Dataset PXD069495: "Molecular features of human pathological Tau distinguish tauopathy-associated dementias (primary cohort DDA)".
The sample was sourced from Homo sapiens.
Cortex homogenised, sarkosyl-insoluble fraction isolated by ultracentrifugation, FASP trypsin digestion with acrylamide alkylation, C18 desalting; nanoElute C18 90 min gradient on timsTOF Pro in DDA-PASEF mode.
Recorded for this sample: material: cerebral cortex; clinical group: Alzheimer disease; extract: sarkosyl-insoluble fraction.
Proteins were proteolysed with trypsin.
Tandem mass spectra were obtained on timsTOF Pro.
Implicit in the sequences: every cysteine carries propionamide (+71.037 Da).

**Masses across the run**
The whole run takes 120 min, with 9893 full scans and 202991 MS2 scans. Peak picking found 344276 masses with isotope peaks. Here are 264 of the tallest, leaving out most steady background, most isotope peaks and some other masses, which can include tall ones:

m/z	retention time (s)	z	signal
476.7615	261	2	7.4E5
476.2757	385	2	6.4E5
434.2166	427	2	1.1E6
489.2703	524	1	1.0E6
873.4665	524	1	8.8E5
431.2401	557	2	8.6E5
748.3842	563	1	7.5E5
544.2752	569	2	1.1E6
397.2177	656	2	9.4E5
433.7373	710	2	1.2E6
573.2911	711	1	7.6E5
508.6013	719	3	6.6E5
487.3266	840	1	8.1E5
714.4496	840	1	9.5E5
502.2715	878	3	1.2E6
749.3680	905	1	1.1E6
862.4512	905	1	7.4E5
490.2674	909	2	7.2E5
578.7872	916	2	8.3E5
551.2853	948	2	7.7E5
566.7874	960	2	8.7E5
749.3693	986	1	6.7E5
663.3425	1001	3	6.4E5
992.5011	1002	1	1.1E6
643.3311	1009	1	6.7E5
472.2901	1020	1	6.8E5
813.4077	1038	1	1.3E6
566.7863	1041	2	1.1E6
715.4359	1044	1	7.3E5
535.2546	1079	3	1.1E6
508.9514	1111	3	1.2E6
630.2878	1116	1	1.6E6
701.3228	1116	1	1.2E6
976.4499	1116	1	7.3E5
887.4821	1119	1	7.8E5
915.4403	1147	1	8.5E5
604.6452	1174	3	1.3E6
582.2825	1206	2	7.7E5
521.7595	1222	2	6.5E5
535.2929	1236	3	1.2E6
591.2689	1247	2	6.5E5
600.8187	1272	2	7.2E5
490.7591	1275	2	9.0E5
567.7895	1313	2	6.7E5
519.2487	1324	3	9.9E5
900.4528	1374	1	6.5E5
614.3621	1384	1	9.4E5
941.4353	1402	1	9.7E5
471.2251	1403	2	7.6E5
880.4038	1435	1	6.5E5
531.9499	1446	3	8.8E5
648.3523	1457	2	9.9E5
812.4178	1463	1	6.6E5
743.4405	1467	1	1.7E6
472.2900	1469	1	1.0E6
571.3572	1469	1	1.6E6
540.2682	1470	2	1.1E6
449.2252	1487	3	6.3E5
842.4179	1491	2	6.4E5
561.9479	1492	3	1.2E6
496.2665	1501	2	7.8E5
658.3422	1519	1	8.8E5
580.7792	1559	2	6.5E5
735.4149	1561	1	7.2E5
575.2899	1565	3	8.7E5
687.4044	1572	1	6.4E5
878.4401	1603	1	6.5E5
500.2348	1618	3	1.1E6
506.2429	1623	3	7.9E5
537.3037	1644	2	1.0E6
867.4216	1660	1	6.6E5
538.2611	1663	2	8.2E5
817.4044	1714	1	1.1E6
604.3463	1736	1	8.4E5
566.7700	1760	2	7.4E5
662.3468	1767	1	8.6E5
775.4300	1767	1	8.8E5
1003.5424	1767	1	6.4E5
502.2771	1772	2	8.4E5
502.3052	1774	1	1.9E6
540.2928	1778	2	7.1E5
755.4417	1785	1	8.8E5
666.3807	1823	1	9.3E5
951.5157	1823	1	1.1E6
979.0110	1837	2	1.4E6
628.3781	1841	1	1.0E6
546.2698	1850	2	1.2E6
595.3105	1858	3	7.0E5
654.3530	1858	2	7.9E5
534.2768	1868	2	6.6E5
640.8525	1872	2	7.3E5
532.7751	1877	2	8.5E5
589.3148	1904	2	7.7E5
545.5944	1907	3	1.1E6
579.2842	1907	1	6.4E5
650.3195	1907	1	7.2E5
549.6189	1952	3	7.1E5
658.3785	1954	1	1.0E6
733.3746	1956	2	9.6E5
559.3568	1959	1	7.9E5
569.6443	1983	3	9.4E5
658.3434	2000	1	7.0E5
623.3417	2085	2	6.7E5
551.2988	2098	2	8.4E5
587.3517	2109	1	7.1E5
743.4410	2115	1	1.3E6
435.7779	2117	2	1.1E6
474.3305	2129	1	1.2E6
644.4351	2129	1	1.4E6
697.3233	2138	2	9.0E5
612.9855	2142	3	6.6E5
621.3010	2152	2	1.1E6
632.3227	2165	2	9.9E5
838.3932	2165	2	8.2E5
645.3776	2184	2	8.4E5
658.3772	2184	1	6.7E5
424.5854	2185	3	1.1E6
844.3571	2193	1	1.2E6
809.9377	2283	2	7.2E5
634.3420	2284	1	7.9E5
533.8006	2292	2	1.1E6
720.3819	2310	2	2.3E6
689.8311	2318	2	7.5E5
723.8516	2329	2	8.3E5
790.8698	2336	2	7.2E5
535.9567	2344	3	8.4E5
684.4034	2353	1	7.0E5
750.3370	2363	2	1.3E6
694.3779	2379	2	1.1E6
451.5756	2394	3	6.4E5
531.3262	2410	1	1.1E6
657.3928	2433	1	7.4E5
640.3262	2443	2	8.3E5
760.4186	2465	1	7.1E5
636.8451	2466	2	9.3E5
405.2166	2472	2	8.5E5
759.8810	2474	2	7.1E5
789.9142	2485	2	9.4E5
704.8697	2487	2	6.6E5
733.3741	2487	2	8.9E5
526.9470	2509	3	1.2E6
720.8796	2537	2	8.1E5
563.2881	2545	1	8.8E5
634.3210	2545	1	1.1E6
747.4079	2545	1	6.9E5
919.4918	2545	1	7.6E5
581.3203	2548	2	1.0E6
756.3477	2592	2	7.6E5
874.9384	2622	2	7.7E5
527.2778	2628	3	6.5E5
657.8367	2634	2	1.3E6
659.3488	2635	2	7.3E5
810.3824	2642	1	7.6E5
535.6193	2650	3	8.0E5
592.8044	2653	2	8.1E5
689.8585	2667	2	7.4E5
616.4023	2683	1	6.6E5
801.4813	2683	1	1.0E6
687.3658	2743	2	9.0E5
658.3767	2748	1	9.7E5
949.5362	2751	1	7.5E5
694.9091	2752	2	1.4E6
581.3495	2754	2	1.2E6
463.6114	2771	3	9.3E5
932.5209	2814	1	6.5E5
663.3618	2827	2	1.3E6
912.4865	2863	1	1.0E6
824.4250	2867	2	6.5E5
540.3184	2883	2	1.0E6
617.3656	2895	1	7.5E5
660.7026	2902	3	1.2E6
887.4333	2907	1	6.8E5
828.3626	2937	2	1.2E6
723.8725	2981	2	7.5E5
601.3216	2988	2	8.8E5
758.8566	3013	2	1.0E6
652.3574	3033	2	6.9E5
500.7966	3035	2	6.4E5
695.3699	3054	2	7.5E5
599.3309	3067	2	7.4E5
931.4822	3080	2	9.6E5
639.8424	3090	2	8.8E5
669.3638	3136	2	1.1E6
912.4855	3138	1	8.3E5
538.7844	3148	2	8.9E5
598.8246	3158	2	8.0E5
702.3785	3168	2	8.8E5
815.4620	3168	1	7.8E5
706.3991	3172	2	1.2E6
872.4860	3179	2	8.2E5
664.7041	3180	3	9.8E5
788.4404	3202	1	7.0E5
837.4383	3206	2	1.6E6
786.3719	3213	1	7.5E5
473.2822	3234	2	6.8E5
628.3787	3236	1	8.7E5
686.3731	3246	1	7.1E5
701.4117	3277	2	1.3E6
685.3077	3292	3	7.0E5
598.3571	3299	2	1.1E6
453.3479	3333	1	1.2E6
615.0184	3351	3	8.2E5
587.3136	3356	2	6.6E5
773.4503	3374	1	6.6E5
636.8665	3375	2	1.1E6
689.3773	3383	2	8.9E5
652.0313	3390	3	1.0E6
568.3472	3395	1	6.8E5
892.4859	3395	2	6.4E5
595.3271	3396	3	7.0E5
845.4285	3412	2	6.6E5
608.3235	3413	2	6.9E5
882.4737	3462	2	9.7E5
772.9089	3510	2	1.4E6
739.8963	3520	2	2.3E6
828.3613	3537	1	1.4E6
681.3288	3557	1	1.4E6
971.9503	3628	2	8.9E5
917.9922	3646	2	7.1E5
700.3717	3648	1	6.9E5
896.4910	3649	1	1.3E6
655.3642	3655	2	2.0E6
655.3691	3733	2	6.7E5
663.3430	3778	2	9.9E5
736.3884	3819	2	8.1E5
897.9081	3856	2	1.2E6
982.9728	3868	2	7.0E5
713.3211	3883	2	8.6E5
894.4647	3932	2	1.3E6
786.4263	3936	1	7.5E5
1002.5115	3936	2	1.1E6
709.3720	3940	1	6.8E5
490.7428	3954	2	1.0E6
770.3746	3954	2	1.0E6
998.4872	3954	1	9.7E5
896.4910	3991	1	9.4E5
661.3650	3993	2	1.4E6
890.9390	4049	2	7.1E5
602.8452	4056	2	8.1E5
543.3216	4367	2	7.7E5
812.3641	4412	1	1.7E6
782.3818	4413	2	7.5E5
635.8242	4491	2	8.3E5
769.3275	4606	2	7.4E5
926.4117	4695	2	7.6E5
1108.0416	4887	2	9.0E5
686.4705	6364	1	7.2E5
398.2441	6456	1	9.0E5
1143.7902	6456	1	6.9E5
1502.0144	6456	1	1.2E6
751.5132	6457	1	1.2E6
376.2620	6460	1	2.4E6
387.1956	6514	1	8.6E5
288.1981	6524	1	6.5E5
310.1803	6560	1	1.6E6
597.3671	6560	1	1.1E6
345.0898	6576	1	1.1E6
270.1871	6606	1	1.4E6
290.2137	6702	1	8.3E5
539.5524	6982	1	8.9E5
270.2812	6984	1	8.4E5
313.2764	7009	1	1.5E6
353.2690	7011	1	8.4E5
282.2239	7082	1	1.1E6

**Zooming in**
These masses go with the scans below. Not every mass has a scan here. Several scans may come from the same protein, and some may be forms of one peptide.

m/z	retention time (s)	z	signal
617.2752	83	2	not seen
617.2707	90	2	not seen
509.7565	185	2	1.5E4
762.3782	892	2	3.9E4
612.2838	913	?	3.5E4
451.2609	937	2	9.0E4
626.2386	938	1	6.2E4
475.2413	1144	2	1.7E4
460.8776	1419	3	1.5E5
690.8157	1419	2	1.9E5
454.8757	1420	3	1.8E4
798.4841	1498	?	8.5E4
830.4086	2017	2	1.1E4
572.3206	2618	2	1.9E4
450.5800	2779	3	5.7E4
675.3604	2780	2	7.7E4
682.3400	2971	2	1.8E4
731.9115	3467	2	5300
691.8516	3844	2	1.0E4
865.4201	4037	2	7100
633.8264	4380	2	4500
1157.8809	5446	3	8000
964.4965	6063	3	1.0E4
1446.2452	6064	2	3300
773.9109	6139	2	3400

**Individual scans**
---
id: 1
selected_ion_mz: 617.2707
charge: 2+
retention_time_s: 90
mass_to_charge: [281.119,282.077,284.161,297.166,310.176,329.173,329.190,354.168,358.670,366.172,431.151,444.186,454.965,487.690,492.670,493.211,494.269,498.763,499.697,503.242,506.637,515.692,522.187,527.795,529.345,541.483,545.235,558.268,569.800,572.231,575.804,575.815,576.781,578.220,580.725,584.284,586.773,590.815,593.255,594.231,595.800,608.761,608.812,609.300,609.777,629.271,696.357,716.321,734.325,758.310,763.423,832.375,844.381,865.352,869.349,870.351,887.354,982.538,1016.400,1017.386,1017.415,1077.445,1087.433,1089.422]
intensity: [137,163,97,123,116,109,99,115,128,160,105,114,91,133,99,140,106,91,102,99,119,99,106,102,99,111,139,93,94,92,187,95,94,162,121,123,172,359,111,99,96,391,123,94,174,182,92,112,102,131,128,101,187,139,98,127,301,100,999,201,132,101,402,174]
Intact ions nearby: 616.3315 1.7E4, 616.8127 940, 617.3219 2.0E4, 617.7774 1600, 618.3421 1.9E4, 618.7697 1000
Sequences that fit:
#1 RPDMEEEEAK (probable)
Protein: Proteasome subunit beta type-7 (PSMB7, Q99436)
Labelled peaks:
444.186 → b7++
499.697 → b8-H2O++
608.761 → parent-NH3++
629.271 → b5+
716.321 → y6-H2O+
734.325 → y6+
758.310 → b6+
865.352 → y7+
869.349 → b7-H2O+
887.354 → b7+
1016.400 → b8+
1077.445 → y9+
1087.433 → b9+

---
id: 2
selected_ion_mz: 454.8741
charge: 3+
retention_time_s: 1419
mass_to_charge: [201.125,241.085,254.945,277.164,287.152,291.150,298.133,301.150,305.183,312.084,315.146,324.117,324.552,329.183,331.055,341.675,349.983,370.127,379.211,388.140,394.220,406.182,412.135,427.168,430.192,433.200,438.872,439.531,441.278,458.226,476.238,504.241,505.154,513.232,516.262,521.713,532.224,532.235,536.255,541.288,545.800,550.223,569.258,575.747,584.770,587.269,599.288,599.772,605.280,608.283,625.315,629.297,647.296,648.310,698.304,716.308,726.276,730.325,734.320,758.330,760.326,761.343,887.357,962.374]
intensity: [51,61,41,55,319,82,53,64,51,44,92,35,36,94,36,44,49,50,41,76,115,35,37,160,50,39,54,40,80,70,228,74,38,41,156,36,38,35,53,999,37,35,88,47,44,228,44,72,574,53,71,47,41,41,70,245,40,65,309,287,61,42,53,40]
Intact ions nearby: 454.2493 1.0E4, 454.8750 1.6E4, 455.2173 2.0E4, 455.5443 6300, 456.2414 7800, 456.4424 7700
Sequences that fit:
#1 FRPDME[Dehydrated]EEEAK (likely)
#2 FRPD[Dehydrated]MEEEEAK (unlikely)
#3 FRPDMEE[Dehydrated]EEAK (unlikely)
Protein: Proteasome subunit beta type-7 (PSMB7, Q99436)
Labelled peaks for the leading candidate:
201.125 → y2-NH3+
287.152 → b2-NH3+
315.146 → b5-H2O++
329.183 → y3-H2O+
370.127 → internal E[Dehydrated]EE
458.226 → y4-H2O+
476.238 → y4+
516.262 → b4+
521.713 → y9-NH3++
587.269 → y5-H2O+
605.280 → y5+
629.297 → b5-H2O+
647.296 → b5+
698.304 → y6-H2O+
716.308 → y6+
758.330 → b6+
887.357 → b7+
962.374 → y8+

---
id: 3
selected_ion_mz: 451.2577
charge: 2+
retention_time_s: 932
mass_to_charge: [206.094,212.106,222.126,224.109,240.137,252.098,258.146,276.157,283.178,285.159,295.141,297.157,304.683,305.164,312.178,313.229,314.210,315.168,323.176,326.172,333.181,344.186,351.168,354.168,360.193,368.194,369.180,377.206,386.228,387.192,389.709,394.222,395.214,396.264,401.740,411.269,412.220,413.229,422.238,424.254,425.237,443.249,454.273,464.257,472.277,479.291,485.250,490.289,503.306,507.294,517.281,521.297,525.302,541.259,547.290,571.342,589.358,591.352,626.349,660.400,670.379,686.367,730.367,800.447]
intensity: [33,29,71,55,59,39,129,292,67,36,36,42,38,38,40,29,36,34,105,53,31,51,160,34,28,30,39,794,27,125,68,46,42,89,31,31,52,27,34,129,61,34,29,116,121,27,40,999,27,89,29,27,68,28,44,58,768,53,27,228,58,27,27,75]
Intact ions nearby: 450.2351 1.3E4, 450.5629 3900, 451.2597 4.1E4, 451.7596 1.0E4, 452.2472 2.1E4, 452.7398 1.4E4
Sequences that fit:
#1 GT[Dehydrated]TAVLTEK (possible)
#2 GTT[Dehydrated]AVLTEK (unlikely)
Protein: Proteasome subunit beta type-7 (PSMB7, Q99436)
Labelled peaks for the leading candidate:
258.146 → y2-H2O+
276.157 → y2+
295.141 → b4-H2O+
314.210 → internal VLT
326.172 → internal LTE-H2O
344.186 → internal LTE
377.206 → y3+
412.220 → b5+
443.249 → internal VLTE
472.277 → y4-H2O+
490.289 → y4+
507.294 → b6-H2O+
525.302 → b6+
571.342 → y5-H2O+
589.358 → y5+
626.349 → b7+
660.400 → y6+

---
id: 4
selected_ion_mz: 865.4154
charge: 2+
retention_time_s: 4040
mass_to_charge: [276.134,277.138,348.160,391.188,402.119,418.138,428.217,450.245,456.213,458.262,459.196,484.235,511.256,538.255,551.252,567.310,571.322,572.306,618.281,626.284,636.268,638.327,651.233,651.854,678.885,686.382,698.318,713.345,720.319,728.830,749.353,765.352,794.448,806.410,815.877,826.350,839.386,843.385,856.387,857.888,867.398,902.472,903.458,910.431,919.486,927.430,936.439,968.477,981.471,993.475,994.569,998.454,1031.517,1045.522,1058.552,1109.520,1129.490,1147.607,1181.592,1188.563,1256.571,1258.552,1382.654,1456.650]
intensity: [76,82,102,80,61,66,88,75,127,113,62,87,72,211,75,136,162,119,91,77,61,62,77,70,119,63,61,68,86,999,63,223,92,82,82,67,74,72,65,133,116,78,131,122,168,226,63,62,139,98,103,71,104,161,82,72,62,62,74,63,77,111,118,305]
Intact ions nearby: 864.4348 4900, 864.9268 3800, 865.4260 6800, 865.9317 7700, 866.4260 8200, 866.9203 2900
Sequences that fit:
#1 VTM[Oxidation]GSGSLAAMAVFEDK (confident)
Protein: Proteasome subunit beta type-7 (PSMB7, Q99436)
Labelled peaks:
348.160 → b3+
391.188 → y3+
428.217 → b5-CH4SO+
538.255 → y4+
636.268 → b7+
749.353 → b8+
765.352 → y15++
815.877 → y16++
910.431 → y8+
981.471 → y9+
1181.592 → y11+
1382.654 → y14+

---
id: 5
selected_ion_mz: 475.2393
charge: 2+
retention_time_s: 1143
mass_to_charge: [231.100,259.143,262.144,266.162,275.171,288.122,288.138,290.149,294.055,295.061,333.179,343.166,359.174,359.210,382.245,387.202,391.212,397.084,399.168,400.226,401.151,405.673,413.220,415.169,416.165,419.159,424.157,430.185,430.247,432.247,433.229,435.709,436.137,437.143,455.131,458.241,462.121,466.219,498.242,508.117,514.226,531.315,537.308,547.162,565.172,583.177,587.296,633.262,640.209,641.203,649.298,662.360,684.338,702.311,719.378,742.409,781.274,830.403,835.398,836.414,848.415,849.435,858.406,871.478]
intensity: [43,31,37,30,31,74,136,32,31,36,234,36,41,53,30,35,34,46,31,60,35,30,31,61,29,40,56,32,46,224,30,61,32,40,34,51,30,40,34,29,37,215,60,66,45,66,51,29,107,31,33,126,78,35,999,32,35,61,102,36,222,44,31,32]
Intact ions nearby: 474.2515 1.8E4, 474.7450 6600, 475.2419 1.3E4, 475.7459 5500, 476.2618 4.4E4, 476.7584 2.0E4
Sequences that fit:
#1 TEGMVVADK (confident)
Protein: Proteasome subunit beta type-7 (PSMB7, Q99436)
Labelled peaks:
231.100 → b2+
262.144 → y2+
266.162 → y5++
288.122 → b3+
288.138 → internal GMV
333.179 → y3+
401.151 → b4-H2O+
419.159 → b4+
432.247 → y4+
531.315 → y5+
662.360 → y6+
719.378 → y7+
830.403 → y8-H2O+
848.415 → y8+

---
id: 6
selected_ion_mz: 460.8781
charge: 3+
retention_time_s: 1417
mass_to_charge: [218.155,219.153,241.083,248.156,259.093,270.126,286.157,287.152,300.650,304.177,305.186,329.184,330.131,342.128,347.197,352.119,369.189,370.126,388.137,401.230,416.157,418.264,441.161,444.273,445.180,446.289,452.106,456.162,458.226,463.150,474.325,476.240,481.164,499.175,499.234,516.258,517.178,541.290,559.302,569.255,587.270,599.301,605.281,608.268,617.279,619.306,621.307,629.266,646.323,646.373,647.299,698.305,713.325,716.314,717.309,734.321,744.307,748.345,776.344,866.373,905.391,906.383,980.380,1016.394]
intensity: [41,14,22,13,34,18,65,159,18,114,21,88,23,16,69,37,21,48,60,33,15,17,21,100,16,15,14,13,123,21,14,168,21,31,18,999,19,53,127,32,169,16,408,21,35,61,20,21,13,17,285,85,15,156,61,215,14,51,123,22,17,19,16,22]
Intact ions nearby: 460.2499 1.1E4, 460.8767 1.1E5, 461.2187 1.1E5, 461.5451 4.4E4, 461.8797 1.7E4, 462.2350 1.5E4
Against scan 1, the neutral mass is about 147.09 Da heavier. Shared peaks include that scan's y6+. Moved by the same mass: that scan's b5+ to 776.344 (b6+ here), b6+ to 905.391 (b7+ here).
Sequences that fit:
#1 FRPDMEEEEAK (confident)
Protein: Proteasome subunit beta type-7 (PSMB7, Q99436)
Labelled peaks:
241.083 → internal EE-H2O
259.093 → internal EE
287.152 → b2-NH3+
304.177 → b2+
329.184 → y3-H2O+
330.131 → internal EEA
347.197 → y3+
369.189 → internal RPD
370.126 → internal EEE-H2O
388.137 → internal EEE
401.230 → b3+
458.226 → y4-H2O+
476.240 → y4+
499.234 → b4-NH3+
516.258 → b4+
517.178 → internal EEEE
587.270 → y5-H2O+
605.281 → y5+
608.268 → y10-H2O++
617.279 → y10++
619.306 → a5+
647.299 → b5+
716.314 → y6-H2O+
734.321 → y6+
748.345 → a6+
776.344 → b6+
905.391 → b7+
980.380 → y8+

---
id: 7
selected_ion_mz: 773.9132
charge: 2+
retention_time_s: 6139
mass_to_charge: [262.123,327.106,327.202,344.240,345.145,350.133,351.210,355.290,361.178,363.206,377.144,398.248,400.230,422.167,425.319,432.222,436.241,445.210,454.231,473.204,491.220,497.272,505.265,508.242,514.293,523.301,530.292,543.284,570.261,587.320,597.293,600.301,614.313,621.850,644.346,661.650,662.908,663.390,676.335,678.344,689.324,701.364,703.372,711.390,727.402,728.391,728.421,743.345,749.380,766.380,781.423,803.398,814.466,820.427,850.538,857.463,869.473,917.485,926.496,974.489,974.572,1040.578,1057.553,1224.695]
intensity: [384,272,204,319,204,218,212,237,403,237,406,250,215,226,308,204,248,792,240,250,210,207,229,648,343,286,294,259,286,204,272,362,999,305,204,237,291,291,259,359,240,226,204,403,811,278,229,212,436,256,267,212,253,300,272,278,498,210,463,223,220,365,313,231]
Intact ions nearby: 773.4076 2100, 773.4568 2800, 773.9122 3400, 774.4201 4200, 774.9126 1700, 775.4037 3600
Sequences that fit:
#1 NLVSEAIAAGIFNDL (confident)
Protein: Proteasome subunit beta type-7 (PSMB7, Q99436)
Labelled peaks:
327.202 → b3+
361.178 → y3+
377.144 → internal FND
432.222 → internal GIFN
491.220 → y4-NH3+
508.242 → y4+
543.284 → b5+
597.293 → b6-NH3+
614.313 → b6+
678.344 → y6+
727.402 → b7+
749.380 → y7+
781.423 → b8-NH3+
803.398 → y8-NH3+
820.427 → y8+
869.473 → b9+
926.496 → b10+

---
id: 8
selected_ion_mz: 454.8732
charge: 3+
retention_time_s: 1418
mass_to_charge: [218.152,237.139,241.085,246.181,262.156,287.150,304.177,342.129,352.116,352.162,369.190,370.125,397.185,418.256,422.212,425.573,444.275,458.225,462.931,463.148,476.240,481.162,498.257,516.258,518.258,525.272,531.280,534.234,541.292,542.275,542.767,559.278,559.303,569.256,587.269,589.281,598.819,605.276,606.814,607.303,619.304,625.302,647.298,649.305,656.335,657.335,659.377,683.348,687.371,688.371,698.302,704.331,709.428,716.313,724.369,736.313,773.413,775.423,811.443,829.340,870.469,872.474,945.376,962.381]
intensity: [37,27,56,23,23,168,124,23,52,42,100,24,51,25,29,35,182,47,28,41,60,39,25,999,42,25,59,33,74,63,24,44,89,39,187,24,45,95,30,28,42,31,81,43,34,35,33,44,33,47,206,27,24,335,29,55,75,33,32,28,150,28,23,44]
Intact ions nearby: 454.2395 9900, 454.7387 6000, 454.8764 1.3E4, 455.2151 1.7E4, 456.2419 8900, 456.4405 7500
Sequences that fit:
#1 FRPDMEE[Dehydrated]EEAK (possible)
#2 FRPDME[Dehydrated]EEEAK (unlikely)
#3 FRPDMEEE[Dehydrated]EAK (unlikely)
#4 FRPDMEEEE[Dehydrated]AK (unlikely)
Protein: Proteasome subunit beta type-7 (PSMB7, Q99436)
Labelled peaks for the leading candidate:
218.152 → y2+
241.085 → internal EE[Dehydrated]
287.150 → b2-NH3+
304.177 → b2+
352.116 → internal EE[Dehydrated]E-H2O
369.190 → internal RPD
370.125 → internal EE[Dehydrated]E
458.225 → y4-H2O+
476.240 → y4+
516.258 → b4+
569.256 → y5-H2O+
587.269 → y5+
619.304 → a5+
647.298 → b5+
698.302 → y6-H2O+
716.313 → y6+
829.340 → y7-H2O+
962.381 → y8+

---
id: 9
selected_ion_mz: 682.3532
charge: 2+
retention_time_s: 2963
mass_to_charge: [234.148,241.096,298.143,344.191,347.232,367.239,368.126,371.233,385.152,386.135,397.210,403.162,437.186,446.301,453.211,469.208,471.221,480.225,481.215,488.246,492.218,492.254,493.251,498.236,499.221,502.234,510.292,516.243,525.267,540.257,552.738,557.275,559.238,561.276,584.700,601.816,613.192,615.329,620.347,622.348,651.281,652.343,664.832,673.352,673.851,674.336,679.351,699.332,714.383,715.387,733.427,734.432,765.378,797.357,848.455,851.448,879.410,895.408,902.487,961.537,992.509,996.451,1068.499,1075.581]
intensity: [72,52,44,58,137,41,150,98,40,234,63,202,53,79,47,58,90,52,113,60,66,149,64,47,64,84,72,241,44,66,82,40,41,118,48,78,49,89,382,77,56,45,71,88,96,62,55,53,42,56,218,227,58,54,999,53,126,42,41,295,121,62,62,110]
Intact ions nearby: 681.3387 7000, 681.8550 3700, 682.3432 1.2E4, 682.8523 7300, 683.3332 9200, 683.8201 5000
Sequences that fit:
#1 GSGSNIDLCVISK (confident)
Protein: Proteasome subunit beta type-7 (PSMB7, Q99436)
Labelled peaks:
234.148 → y2+
347.232 → y3+
385.152 → b5-H2O+
386.135 → b5-NH3+
403.162 → b5+
446.301 → y4+
488.246 → a6+
498.236 → b6-H2O+
499.221 → b6-NH3+
502.234 → internal DLCV
516.243 → b6+
601.816 → y11-NH3++
620.347 → y5+
673.352 → parent-H2O++
673.851 → parent-H2O++ iso1
733.427 → y6+
848.455 → y7+
961.537 → y8+
1075.581 → y9+

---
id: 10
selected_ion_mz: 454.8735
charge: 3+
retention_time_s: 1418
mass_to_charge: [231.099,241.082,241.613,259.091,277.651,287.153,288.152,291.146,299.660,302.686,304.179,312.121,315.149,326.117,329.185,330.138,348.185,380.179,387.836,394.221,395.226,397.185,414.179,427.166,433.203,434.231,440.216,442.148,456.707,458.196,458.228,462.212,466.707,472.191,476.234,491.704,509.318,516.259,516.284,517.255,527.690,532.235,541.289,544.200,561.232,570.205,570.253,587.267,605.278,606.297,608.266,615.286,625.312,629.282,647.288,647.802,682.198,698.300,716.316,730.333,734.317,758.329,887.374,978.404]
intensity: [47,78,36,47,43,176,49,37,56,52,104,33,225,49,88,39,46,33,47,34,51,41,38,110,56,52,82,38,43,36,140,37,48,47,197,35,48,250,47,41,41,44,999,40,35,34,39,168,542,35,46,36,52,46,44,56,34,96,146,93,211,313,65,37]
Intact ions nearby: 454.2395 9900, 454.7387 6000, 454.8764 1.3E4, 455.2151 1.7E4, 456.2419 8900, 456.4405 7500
Compared with scan 6, the neutral mass is about 18.01 Da lighter. The peaks in common include that scan's b2+, b4+, b5+, y4+ and y5+. Moved by the same mass, divided by the ion's charge: that scan's b6+ to 758.329, b7+ to 887.374, y6+ to 716.316, y10++ to 608.266.
Sequences that fit:
#1 FRPDME[Dehydrated]EEEAK (likely)
#2 FRPD[Dehydrated]MEEEEAK (unlikely)
Protein: Proteasome subunit beta type-7 (PSMB7, Q99436)
Labelled peaks for the leading candidate:
231.099 → internal EE-CO
241.082 → internal E[Dehydrated]E
259.091 → internal EE
287.153 → b2-NH3+
304.179 → b2+
315.149 → b5-H2O++
329.185 → y3-H2O+
458.228 → y4-H2O+
476.234 → y4+
516.259 → b4+
587.267 → y5-H2O+
605.278 → y5+
608.266 → y10++
629.282 → b5-H2O+
647.288 → b5+
698.300 → y6-H2O+
716.316 → y6+
730.333 → a6+
758.329 → b6+
887.374 → b7+

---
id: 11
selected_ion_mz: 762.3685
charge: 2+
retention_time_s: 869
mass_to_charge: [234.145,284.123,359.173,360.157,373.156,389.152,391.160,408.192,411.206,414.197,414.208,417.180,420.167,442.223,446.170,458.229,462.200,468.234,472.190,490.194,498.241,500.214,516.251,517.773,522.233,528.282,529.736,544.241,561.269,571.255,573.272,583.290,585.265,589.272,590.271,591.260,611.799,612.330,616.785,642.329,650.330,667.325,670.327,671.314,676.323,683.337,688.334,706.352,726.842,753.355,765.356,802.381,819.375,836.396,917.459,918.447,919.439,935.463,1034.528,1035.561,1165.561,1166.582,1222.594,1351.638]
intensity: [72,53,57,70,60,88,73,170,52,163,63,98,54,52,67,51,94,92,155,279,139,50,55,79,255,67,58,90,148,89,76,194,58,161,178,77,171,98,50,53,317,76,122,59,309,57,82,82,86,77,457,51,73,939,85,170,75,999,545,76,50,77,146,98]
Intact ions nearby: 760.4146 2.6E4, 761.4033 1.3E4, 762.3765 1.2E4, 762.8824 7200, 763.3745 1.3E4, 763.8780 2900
Sequences that fit:
#1 ATEGMVVADKNCSK (confident)
Protein: Proteasome subunit beta type-7 (PSMB7, Q99436)
Labelled peaks:
234.145 → y2+
284.123 → b3-H2O+
391.160 → y3-NH3+
408.192 → y3+
417.180 → internal EGMV
462.200 → a5+
468.234 → y8++
472.190 → b5-H2O+
490.194 → b5+
517.773 → y9++
522.233 → y4+
561.269 → a6+
571.255 → b6-H2O+
583.290 → y10++
589.272 → b6+
611.799 → y11++
650.330 → y5+
667.325 → y12-H2O++
670.327 → b7-H2O+
676.323 → y12++
688.334 → b7+
726.842 → y13++
753.355 → parent-H2O++
765.356 → y6+
819.375 → y7-NH3+
836.396 → y7+
917.459 → y8-H2O+
918.447 → y8-NH3+
935.463 → y8+
1034.528 → y9+
1165.561 → y10+
1222.594 → y11+
1351.638 → y12+

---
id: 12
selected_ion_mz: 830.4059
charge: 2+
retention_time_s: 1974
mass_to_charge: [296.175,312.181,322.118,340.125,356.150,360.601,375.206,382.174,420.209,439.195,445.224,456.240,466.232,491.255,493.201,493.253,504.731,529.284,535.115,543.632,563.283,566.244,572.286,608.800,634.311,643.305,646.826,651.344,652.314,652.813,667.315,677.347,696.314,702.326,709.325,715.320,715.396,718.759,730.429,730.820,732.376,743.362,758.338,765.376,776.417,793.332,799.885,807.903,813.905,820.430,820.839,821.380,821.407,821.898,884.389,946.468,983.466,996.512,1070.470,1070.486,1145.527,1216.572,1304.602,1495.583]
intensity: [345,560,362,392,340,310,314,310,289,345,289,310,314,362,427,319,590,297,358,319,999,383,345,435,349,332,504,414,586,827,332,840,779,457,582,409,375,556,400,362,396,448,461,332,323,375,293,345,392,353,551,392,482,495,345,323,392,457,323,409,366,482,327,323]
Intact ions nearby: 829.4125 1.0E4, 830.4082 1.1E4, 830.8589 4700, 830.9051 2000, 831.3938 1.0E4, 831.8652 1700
Sequences that fit:
#1 AWVSHDSTVSVADASK (confident)
Protein: Actin-related protein 2/3 complex subunit 1A (ARPC1A, Q92747)
Labelled peaks:
322.118 → internal SHD-H2O
340.125 → internal SHD
420.209 → y4+
439.195 → internal VSHD
491.255 → y5+
563.283 → b5-H2O+
608.800 → y12++
643.305 → y13-H2O++
652.314 → y13++
652.813 → y13++ iso1
677.347 → y7+
696.314 → b6+
776.417 → y8+
821.407 → parent-H2O++
821.898 → parent-NH3++
884.389 → b8+
946.468 → y10-H2O+
983.466 → b9+
1070.486 → b10+
1216.572 → y12+

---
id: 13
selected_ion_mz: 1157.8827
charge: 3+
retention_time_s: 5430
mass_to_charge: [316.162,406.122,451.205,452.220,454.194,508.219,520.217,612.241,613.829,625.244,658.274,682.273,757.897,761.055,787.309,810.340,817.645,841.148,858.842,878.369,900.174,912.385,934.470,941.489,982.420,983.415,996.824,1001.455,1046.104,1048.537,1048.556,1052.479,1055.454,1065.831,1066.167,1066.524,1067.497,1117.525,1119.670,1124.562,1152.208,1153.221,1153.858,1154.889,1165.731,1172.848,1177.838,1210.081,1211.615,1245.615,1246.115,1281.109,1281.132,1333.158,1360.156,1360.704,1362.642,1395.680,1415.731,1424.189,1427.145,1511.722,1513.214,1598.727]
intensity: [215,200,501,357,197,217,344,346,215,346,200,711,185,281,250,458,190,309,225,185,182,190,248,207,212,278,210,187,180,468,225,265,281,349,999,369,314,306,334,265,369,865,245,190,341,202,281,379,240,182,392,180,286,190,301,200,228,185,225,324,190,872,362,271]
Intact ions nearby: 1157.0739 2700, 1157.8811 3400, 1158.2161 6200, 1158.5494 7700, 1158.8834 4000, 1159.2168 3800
Sequences that fit:
#1 IYCCGAGTAADTDMTTQLISSNLELHSLSTGR (probable)
Protein: Proteasome subunit beta type-7 (PSMB7, Q99436)
Labelled peaks:
316.162 → y3-NH3+
406.122 → internal CCG
451.205 → b3+
613.829 → y11++
625.244 → b4+
682.273 → b5+
810.340 → b7+
982.420 → b9+
1065.831 → y30+++
1066.167 → y30+++ iso1
1152.208 → parent-NH3+++
1210.081 → y22++
1245.615 → y23++
1246.115 → y23++ iso1
1281.132 → y24++
1360.156 → y26++
1395.680 → y27++
1424.189 → y28++

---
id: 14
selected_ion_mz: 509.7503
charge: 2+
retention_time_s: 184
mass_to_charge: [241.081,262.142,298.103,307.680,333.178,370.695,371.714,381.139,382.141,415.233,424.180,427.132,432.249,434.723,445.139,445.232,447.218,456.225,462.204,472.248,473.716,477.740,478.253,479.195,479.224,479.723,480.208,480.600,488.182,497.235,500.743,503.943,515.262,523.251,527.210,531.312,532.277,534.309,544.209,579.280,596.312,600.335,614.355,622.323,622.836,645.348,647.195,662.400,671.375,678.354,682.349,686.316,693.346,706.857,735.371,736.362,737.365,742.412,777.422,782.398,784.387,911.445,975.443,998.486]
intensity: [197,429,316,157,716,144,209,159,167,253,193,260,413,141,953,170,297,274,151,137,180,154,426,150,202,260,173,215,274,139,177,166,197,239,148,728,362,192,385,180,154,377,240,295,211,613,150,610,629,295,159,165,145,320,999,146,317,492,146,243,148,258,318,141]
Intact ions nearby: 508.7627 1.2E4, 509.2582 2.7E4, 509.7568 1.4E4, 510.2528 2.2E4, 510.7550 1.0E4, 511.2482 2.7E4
Against scan 5, the neutral mass is about 69.02 Da heavier. Shared peaks include that scan's y2+, y3+, y4+ and y5+. Shifted by that mass: scan 5's b4+ to 488.182 (b5+ here).
Sequences that fit:
#1 AT[Dehydrated]EGM[Oxidation]VVADK (possible)
#2 ATE[Dehydrated]GM[Oxidation]VVADK (unlikely)
Protein: Proteasome subunit beta type-7 (PSMB7, Q99436)
Labelled peaks for the leading candidate:
262.142 → y2+
333.178 → y3+
424.180 → b5-CH4SO+
432.249 → y4+
488.182 → b5+
500.743 → parent-H2O++
523.251 → b6-CH4SO+
531.312 → y5+
614.355 → y6-CH4SO+
622.323 → b7-CH4SO+
671.375 → y7-CH4SO+
678.354 → y6+
686.316 → b7+
735.371 → y7+

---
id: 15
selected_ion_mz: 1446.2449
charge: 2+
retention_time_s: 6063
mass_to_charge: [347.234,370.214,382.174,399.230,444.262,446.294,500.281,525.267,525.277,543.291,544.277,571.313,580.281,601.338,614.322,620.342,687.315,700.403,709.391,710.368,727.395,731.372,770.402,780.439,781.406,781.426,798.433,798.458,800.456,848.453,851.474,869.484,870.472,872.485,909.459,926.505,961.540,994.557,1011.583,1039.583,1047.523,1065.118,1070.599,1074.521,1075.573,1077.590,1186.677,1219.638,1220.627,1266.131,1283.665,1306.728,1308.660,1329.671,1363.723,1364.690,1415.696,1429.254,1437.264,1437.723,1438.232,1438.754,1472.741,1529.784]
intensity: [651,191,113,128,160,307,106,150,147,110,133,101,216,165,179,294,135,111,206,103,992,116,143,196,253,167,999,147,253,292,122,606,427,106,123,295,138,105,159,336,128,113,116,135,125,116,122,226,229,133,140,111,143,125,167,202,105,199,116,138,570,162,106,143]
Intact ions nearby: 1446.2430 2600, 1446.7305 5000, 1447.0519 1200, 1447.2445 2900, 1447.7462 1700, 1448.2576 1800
Against scan 7, this peptide measures about 1344.66 Da heavier. Recurring here: that scan's b6+, b7+, b9+ and b10+.
Sequences that fit:
#1 NLVSEAIAAGIFNDLGSGSNIDLCVISK (confident)
Protein: Proteasome subunit beta type-7 (PSMB7, Q99436)
Labelled peaks:
347.234 → y3+
446.294 → y4+
525.267 → b5-H2O+
614.322 → b6+
620.342 → y5+
709.391 → b7-H2O+
710.368 → b7-NH3+
727.395 → b7+
780.439 → b8-H2O+
781.406 → b8-NH3+
798.433 → b8+
848.453 → y7+
851.474 → b9-H2O+
869.484 → b9+
909.459 → b10-NH3+
926.505 → b10+
961.540 → y8+
1011.583 → a11+
1039.583 → b11+
1047.523 → y20++
1074.521 → y21-NH3++
1075.573 → y9+
1219.638 → y11+
1283.665 → b13-NH3+
1415.696 → b14+
1437.264 → parent-H2O++
1437.723 → parent-NH3++

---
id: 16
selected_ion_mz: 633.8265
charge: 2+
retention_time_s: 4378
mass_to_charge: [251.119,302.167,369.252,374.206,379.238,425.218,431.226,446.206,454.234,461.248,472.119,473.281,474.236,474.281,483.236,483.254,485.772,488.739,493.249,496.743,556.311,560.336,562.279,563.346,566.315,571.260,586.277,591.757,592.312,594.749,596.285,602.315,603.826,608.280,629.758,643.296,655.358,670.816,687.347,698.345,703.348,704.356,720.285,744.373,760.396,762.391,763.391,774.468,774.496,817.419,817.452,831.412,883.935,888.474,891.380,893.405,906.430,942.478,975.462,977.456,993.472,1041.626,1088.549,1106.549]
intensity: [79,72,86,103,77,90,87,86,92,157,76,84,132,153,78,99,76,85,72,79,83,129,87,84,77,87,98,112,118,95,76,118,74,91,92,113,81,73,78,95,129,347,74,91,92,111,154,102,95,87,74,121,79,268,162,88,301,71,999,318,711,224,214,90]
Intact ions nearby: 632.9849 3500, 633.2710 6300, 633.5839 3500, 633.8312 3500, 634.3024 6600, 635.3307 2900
Sequences that fit:
#1 LPYVTMGSGSLAA (confident)
Protein: Proteasome subunit beta type-7 (PSMB7, Q99436)
Labelled peaks:
374.206 → b3+
473.281 → b4+
556.311 → b5-H2O+
562.279 → y7+
687.347 → b6-H2O+
744.373 → b7-H2O+
762.391 → b7+
831.412 → b8-H2O+
906.430 → b9+
975.462 → b10-H2O+
993.472 → b10+
1088.549 → b11-H2O+
1106.549 → b11+

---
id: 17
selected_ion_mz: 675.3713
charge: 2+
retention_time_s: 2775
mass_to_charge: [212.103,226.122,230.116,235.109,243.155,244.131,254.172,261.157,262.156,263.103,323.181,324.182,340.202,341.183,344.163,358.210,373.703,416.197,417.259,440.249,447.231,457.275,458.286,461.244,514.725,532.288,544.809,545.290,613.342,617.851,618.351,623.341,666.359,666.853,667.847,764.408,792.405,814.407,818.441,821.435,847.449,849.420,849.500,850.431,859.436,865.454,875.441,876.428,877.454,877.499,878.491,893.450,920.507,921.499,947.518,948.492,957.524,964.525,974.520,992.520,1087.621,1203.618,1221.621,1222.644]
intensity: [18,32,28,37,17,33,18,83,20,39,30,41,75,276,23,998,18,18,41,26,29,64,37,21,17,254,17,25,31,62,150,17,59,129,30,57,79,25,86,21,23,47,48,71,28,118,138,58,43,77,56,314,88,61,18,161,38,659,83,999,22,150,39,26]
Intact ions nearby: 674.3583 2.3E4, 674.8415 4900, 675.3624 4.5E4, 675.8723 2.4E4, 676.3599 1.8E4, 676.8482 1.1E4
Sequences that fit:
#1 DFLRPYTVPNK (confident)
Protein: Proteasome subunit beta type-7 (PSMB7, Q99436)
Labelled peaks:
212.103 → internal PN
235.109 → a2+
244.131 → y2-NH3+
261.157 → y2+
263.103 → b2+
341.183 → y3-NH3+
358.210 → y3+
417.259 → internal FLR
440.249 → y4-NH3+
447.231 → b7++
457.275 → y4+
532.288 → b4+
545.290 → b9++
617.851 → y10++
666.359 → parent-H2O++
666.853 → parent-NH3++
764.408 → a6+
792.405 → b6+
818.441 → y7+
865.454 → a7+
875.441 → b7-H2O+
876.428 → b7-NH3+
893.450 → b7+
957.524 → y8-NH3+
964.525 → a8+
992.520 → b8+
1087.621 → y9+
1203.618 → b10+

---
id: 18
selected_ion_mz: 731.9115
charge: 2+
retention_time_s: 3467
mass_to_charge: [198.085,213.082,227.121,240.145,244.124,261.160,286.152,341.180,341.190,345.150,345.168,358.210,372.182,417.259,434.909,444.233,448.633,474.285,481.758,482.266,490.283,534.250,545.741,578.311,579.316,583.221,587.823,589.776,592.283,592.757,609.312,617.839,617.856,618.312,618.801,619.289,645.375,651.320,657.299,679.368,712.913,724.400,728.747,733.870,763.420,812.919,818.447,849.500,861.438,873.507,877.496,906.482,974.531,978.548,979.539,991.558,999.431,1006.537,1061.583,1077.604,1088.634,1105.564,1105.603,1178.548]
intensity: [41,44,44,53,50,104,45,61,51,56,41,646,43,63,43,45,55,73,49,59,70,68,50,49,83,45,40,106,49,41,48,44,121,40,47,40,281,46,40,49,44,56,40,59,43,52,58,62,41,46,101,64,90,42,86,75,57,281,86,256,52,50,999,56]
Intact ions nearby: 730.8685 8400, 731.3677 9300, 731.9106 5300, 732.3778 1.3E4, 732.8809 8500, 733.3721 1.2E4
Relative to scan 17, this peptide measures about 113.08 Da heavier. The peaks in common include that scan's y2+, y3+, y7+ and y10++. Shifted by that mass: scan 17's b4+ to 645.375 (b5+ here), b7+ to 1006.537 (b8+ here), b8+ to 1105.603 (b9+ here).
Sequences that fit:
#1 LDFLRPYTVPNK (confident)
Protein: Proteasome subunit beta type-7 (PSMB7, Q99436)
Labelled peaks:
261.160 → y2+
341.180 → y3-NH3+
358.210 → y3+
417.259 → internal FLR
617.856 → y10++
645.375 → b5+
818.447 → y7+
974.531 → y8+
978.548 → a8+
1006.537 → b8+
1105.603 → b9+

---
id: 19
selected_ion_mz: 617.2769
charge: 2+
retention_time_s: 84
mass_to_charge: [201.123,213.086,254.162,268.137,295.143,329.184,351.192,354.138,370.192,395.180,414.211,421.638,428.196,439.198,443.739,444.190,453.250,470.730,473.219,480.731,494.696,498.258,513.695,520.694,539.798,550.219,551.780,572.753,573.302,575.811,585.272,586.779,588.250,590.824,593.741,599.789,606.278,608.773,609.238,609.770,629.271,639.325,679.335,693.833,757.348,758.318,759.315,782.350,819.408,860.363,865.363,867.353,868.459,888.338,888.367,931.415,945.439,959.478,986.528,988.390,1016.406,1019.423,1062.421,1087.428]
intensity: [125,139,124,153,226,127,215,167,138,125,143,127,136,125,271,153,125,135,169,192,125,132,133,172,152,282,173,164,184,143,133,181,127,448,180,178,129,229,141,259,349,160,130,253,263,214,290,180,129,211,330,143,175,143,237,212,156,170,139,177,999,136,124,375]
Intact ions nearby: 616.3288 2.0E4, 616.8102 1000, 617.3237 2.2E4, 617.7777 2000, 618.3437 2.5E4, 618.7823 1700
Same precursor as scan 1 and at about the same time. Recurring here: that scan's b5+, b6+, b7++, b8+, b9+ and y7+.
Sequences that fit:
#1 RPDMEEEEAK (confident)
Protein: Proteasome subunit beta type-7 (PSMB7, Q99436)
Labelled peaks:
201.123 → y2-NH3+
254.162 → b2+
329.184 → y3-H2O+
444.190 → b7++
588.250 → y5-NH3+
608.773 → parent-NH3++
629.271 → b5+
758.318 → b6+
865.363 → y7+
1016.406 → b8+
1087.428 → b9+

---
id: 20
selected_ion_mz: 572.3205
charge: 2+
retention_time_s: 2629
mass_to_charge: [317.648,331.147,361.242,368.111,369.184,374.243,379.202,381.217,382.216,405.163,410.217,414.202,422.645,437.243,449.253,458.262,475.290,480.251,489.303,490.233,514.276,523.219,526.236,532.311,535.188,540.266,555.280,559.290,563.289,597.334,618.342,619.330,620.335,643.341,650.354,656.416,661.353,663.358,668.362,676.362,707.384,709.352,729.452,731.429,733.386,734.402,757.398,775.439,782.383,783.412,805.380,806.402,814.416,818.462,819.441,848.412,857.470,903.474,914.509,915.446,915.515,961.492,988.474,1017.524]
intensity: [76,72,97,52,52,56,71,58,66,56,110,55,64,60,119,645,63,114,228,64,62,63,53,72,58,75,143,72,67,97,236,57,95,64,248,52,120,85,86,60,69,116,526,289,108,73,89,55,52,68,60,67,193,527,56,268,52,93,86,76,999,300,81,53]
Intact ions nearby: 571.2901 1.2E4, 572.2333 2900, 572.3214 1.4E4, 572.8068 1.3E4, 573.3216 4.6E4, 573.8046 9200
Sequences that fit:
#1 VEPSLEGALTK (confident)
Protein: Ermin (ERMN, Q8TAM6)
Labelled peaks:
361.242 → y3+
449.253 → y9-H2O++
458.262 → y9++
489.303 → y5+
555.280 → internal PSLEGA
618.342 → y6+
731.429 → y7+
818.462 → y8+
915.515 → y9+
Probable co-eluting peptide: AIIDGVESVSR/2 at m/z 573.32, with y6+ 676.362, y7+ 733.386, y8+ 848.412, y9+ 961.492

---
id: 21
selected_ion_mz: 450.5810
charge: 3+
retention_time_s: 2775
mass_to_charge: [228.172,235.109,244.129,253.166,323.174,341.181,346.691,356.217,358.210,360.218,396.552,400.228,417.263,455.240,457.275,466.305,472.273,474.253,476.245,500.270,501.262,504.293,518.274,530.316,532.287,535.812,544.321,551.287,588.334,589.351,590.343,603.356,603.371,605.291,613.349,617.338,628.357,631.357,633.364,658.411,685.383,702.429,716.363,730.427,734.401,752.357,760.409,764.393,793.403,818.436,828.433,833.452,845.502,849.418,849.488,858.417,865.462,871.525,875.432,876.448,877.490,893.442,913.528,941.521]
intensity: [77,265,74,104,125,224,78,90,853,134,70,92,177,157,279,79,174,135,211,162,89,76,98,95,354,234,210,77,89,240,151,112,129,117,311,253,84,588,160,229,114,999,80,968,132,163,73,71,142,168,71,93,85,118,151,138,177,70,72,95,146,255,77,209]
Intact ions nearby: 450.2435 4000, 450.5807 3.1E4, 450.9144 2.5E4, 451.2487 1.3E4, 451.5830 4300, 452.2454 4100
The same neutral mass as scan 17, in a different charge state and at about the same time. Shared peaks include scan 17's b4+, b7+, y3+, y4+ and y7+.
Sequences that fit:
#1 DFLRPYTVPNK (likely)
Protein: Proteasome subunit beta type-7 (PSMB7, Q99436), if the peptide is right
Labelled peaks:
235.109 → a2+
244.129 → y2-NH3+
341.181 → y3-NH3+
358.210 → y3+
417.263 → internal FLR
457.275 → y4+
504.293 → a4+
518.274 → internal RPYT
532.287 → b4+
535.812 → y9-NH3++
544.321 → y9++
818.436 → y7+
875.432 → b7-H2O+
893.442 → b7+

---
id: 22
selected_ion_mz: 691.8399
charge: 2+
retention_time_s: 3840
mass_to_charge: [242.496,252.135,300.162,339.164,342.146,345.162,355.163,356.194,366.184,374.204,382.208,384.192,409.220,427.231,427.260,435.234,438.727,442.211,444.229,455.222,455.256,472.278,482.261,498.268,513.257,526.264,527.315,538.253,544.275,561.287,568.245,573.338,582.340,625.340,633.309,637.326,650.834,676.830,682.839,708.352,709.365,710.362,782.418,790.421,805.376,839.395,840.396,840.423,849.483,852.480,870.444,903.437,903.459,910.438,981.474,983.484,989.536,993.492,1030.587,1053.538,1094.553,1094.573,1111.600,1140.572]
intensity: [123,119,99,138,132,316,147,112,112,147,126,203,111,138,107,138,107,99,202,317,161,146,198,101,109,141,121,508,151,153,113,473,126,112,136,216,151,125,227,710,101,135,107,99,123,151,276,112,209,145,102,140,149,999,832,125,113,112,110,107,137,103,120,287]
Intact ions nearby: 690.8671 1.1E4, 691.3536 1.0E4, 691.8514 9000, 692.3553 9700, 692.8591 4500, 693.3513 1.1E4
Relative to scan 4, this peptide measures about 347.15 Da lighter. The peaks in common include scan 4's y4+, y8+ and y9+.
Sequences that fit:
#1 GSGSLAAMAVFEDK (confident)
Protein: Proteasome subunit beta type-7 (PSMB7, Q99436)
Labelled peaks:
345.162 → internal AAMA
384.192 → b5-H2O+
455.222 → b6-H2O+
526.264 → b7-H2O+
538.253 → y4+
544.275 → b7+
637.326 → y5+
682.839 → parent-H2O++
708.352 → y6+
839.395 → y7+
910.438 → y8+
981.474 → y9+
1094.553 → y10+

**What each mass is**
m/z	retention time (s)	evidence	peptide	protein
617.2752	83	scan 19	RPDMEEEEAK	PSMB7
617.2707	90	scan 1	RPDMEEEEAK	PSMB7
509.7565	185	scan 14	AT[Dehydrated]EGM[Oxidation]VVADK (site uncertain)	PSMB7
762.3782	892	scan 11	ATEGMVVADKNCSK	PSMB7
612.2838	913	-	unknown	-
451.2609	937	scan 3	GT[Dehydrated]TAVLTEK (site uncertain)	PSMB7
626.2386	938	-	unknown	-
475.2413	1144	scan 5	TEGMVVADK	PSMB7
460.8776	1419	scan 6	FRPDMEEEEAK	PSMB7
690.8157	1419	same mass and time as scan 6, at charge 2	FRPDMEEEEAK	PSMB7
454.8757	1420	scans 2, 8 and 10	FRPDME[Dehydrated]EEEAK (site uncertain)	PSMB7
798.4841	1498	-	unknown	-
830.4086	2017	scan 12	AWVSHDSTVSVADASK	ARPC1A
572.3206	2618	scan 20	VEPSLEGALTK	ERMN
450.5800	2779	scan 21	DFLRPYTVPNK (uncertain)	PSMB7, if the peptide is right
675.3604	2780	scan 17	DFLRPYTVPNK	PSMB7
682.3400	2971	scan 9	GSGSNIDLCVISK	PSMB7
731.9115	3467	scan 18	LDFLRPYTVPNK	PSMB7
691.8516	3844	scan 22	GSGSLAAMAVFEDK	PSMB7
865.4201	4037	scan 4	VTM[Oxidation]GSGSLAAMAVFEDK	PSMB7
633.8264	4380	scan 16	LPYVTMGSGSLAA	PSMB7
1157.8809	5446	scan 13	IYCCGAGTAADTDMTTQLISSNLELHSLSTGR	PSMB7
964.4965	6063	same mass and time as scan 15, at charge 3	NLVSEAIAAGIFNDLGSGSNIDLCVISK	PSMB7
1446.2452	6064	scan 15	NLVSEAIAAGIFNDLGSGSNIDLCVISK	PSMB7
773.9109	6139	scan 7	NLVSEAIAAGIFNDL	PSMB7

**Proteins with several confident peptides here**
- Scans 1, 2, 3, 4, 5, 6, 7, 8, 9, 10, 11, 13, 14, 15, 16, 17, 18, 19 and 22: 15 peptides of Proteasome subunit beta type-7 (PSMB7, Q99436). These scans cover residues 63-76, 84-115, 165-223, 226-237 and 250-258 of its 277 residues. Scan 21 may belong here too.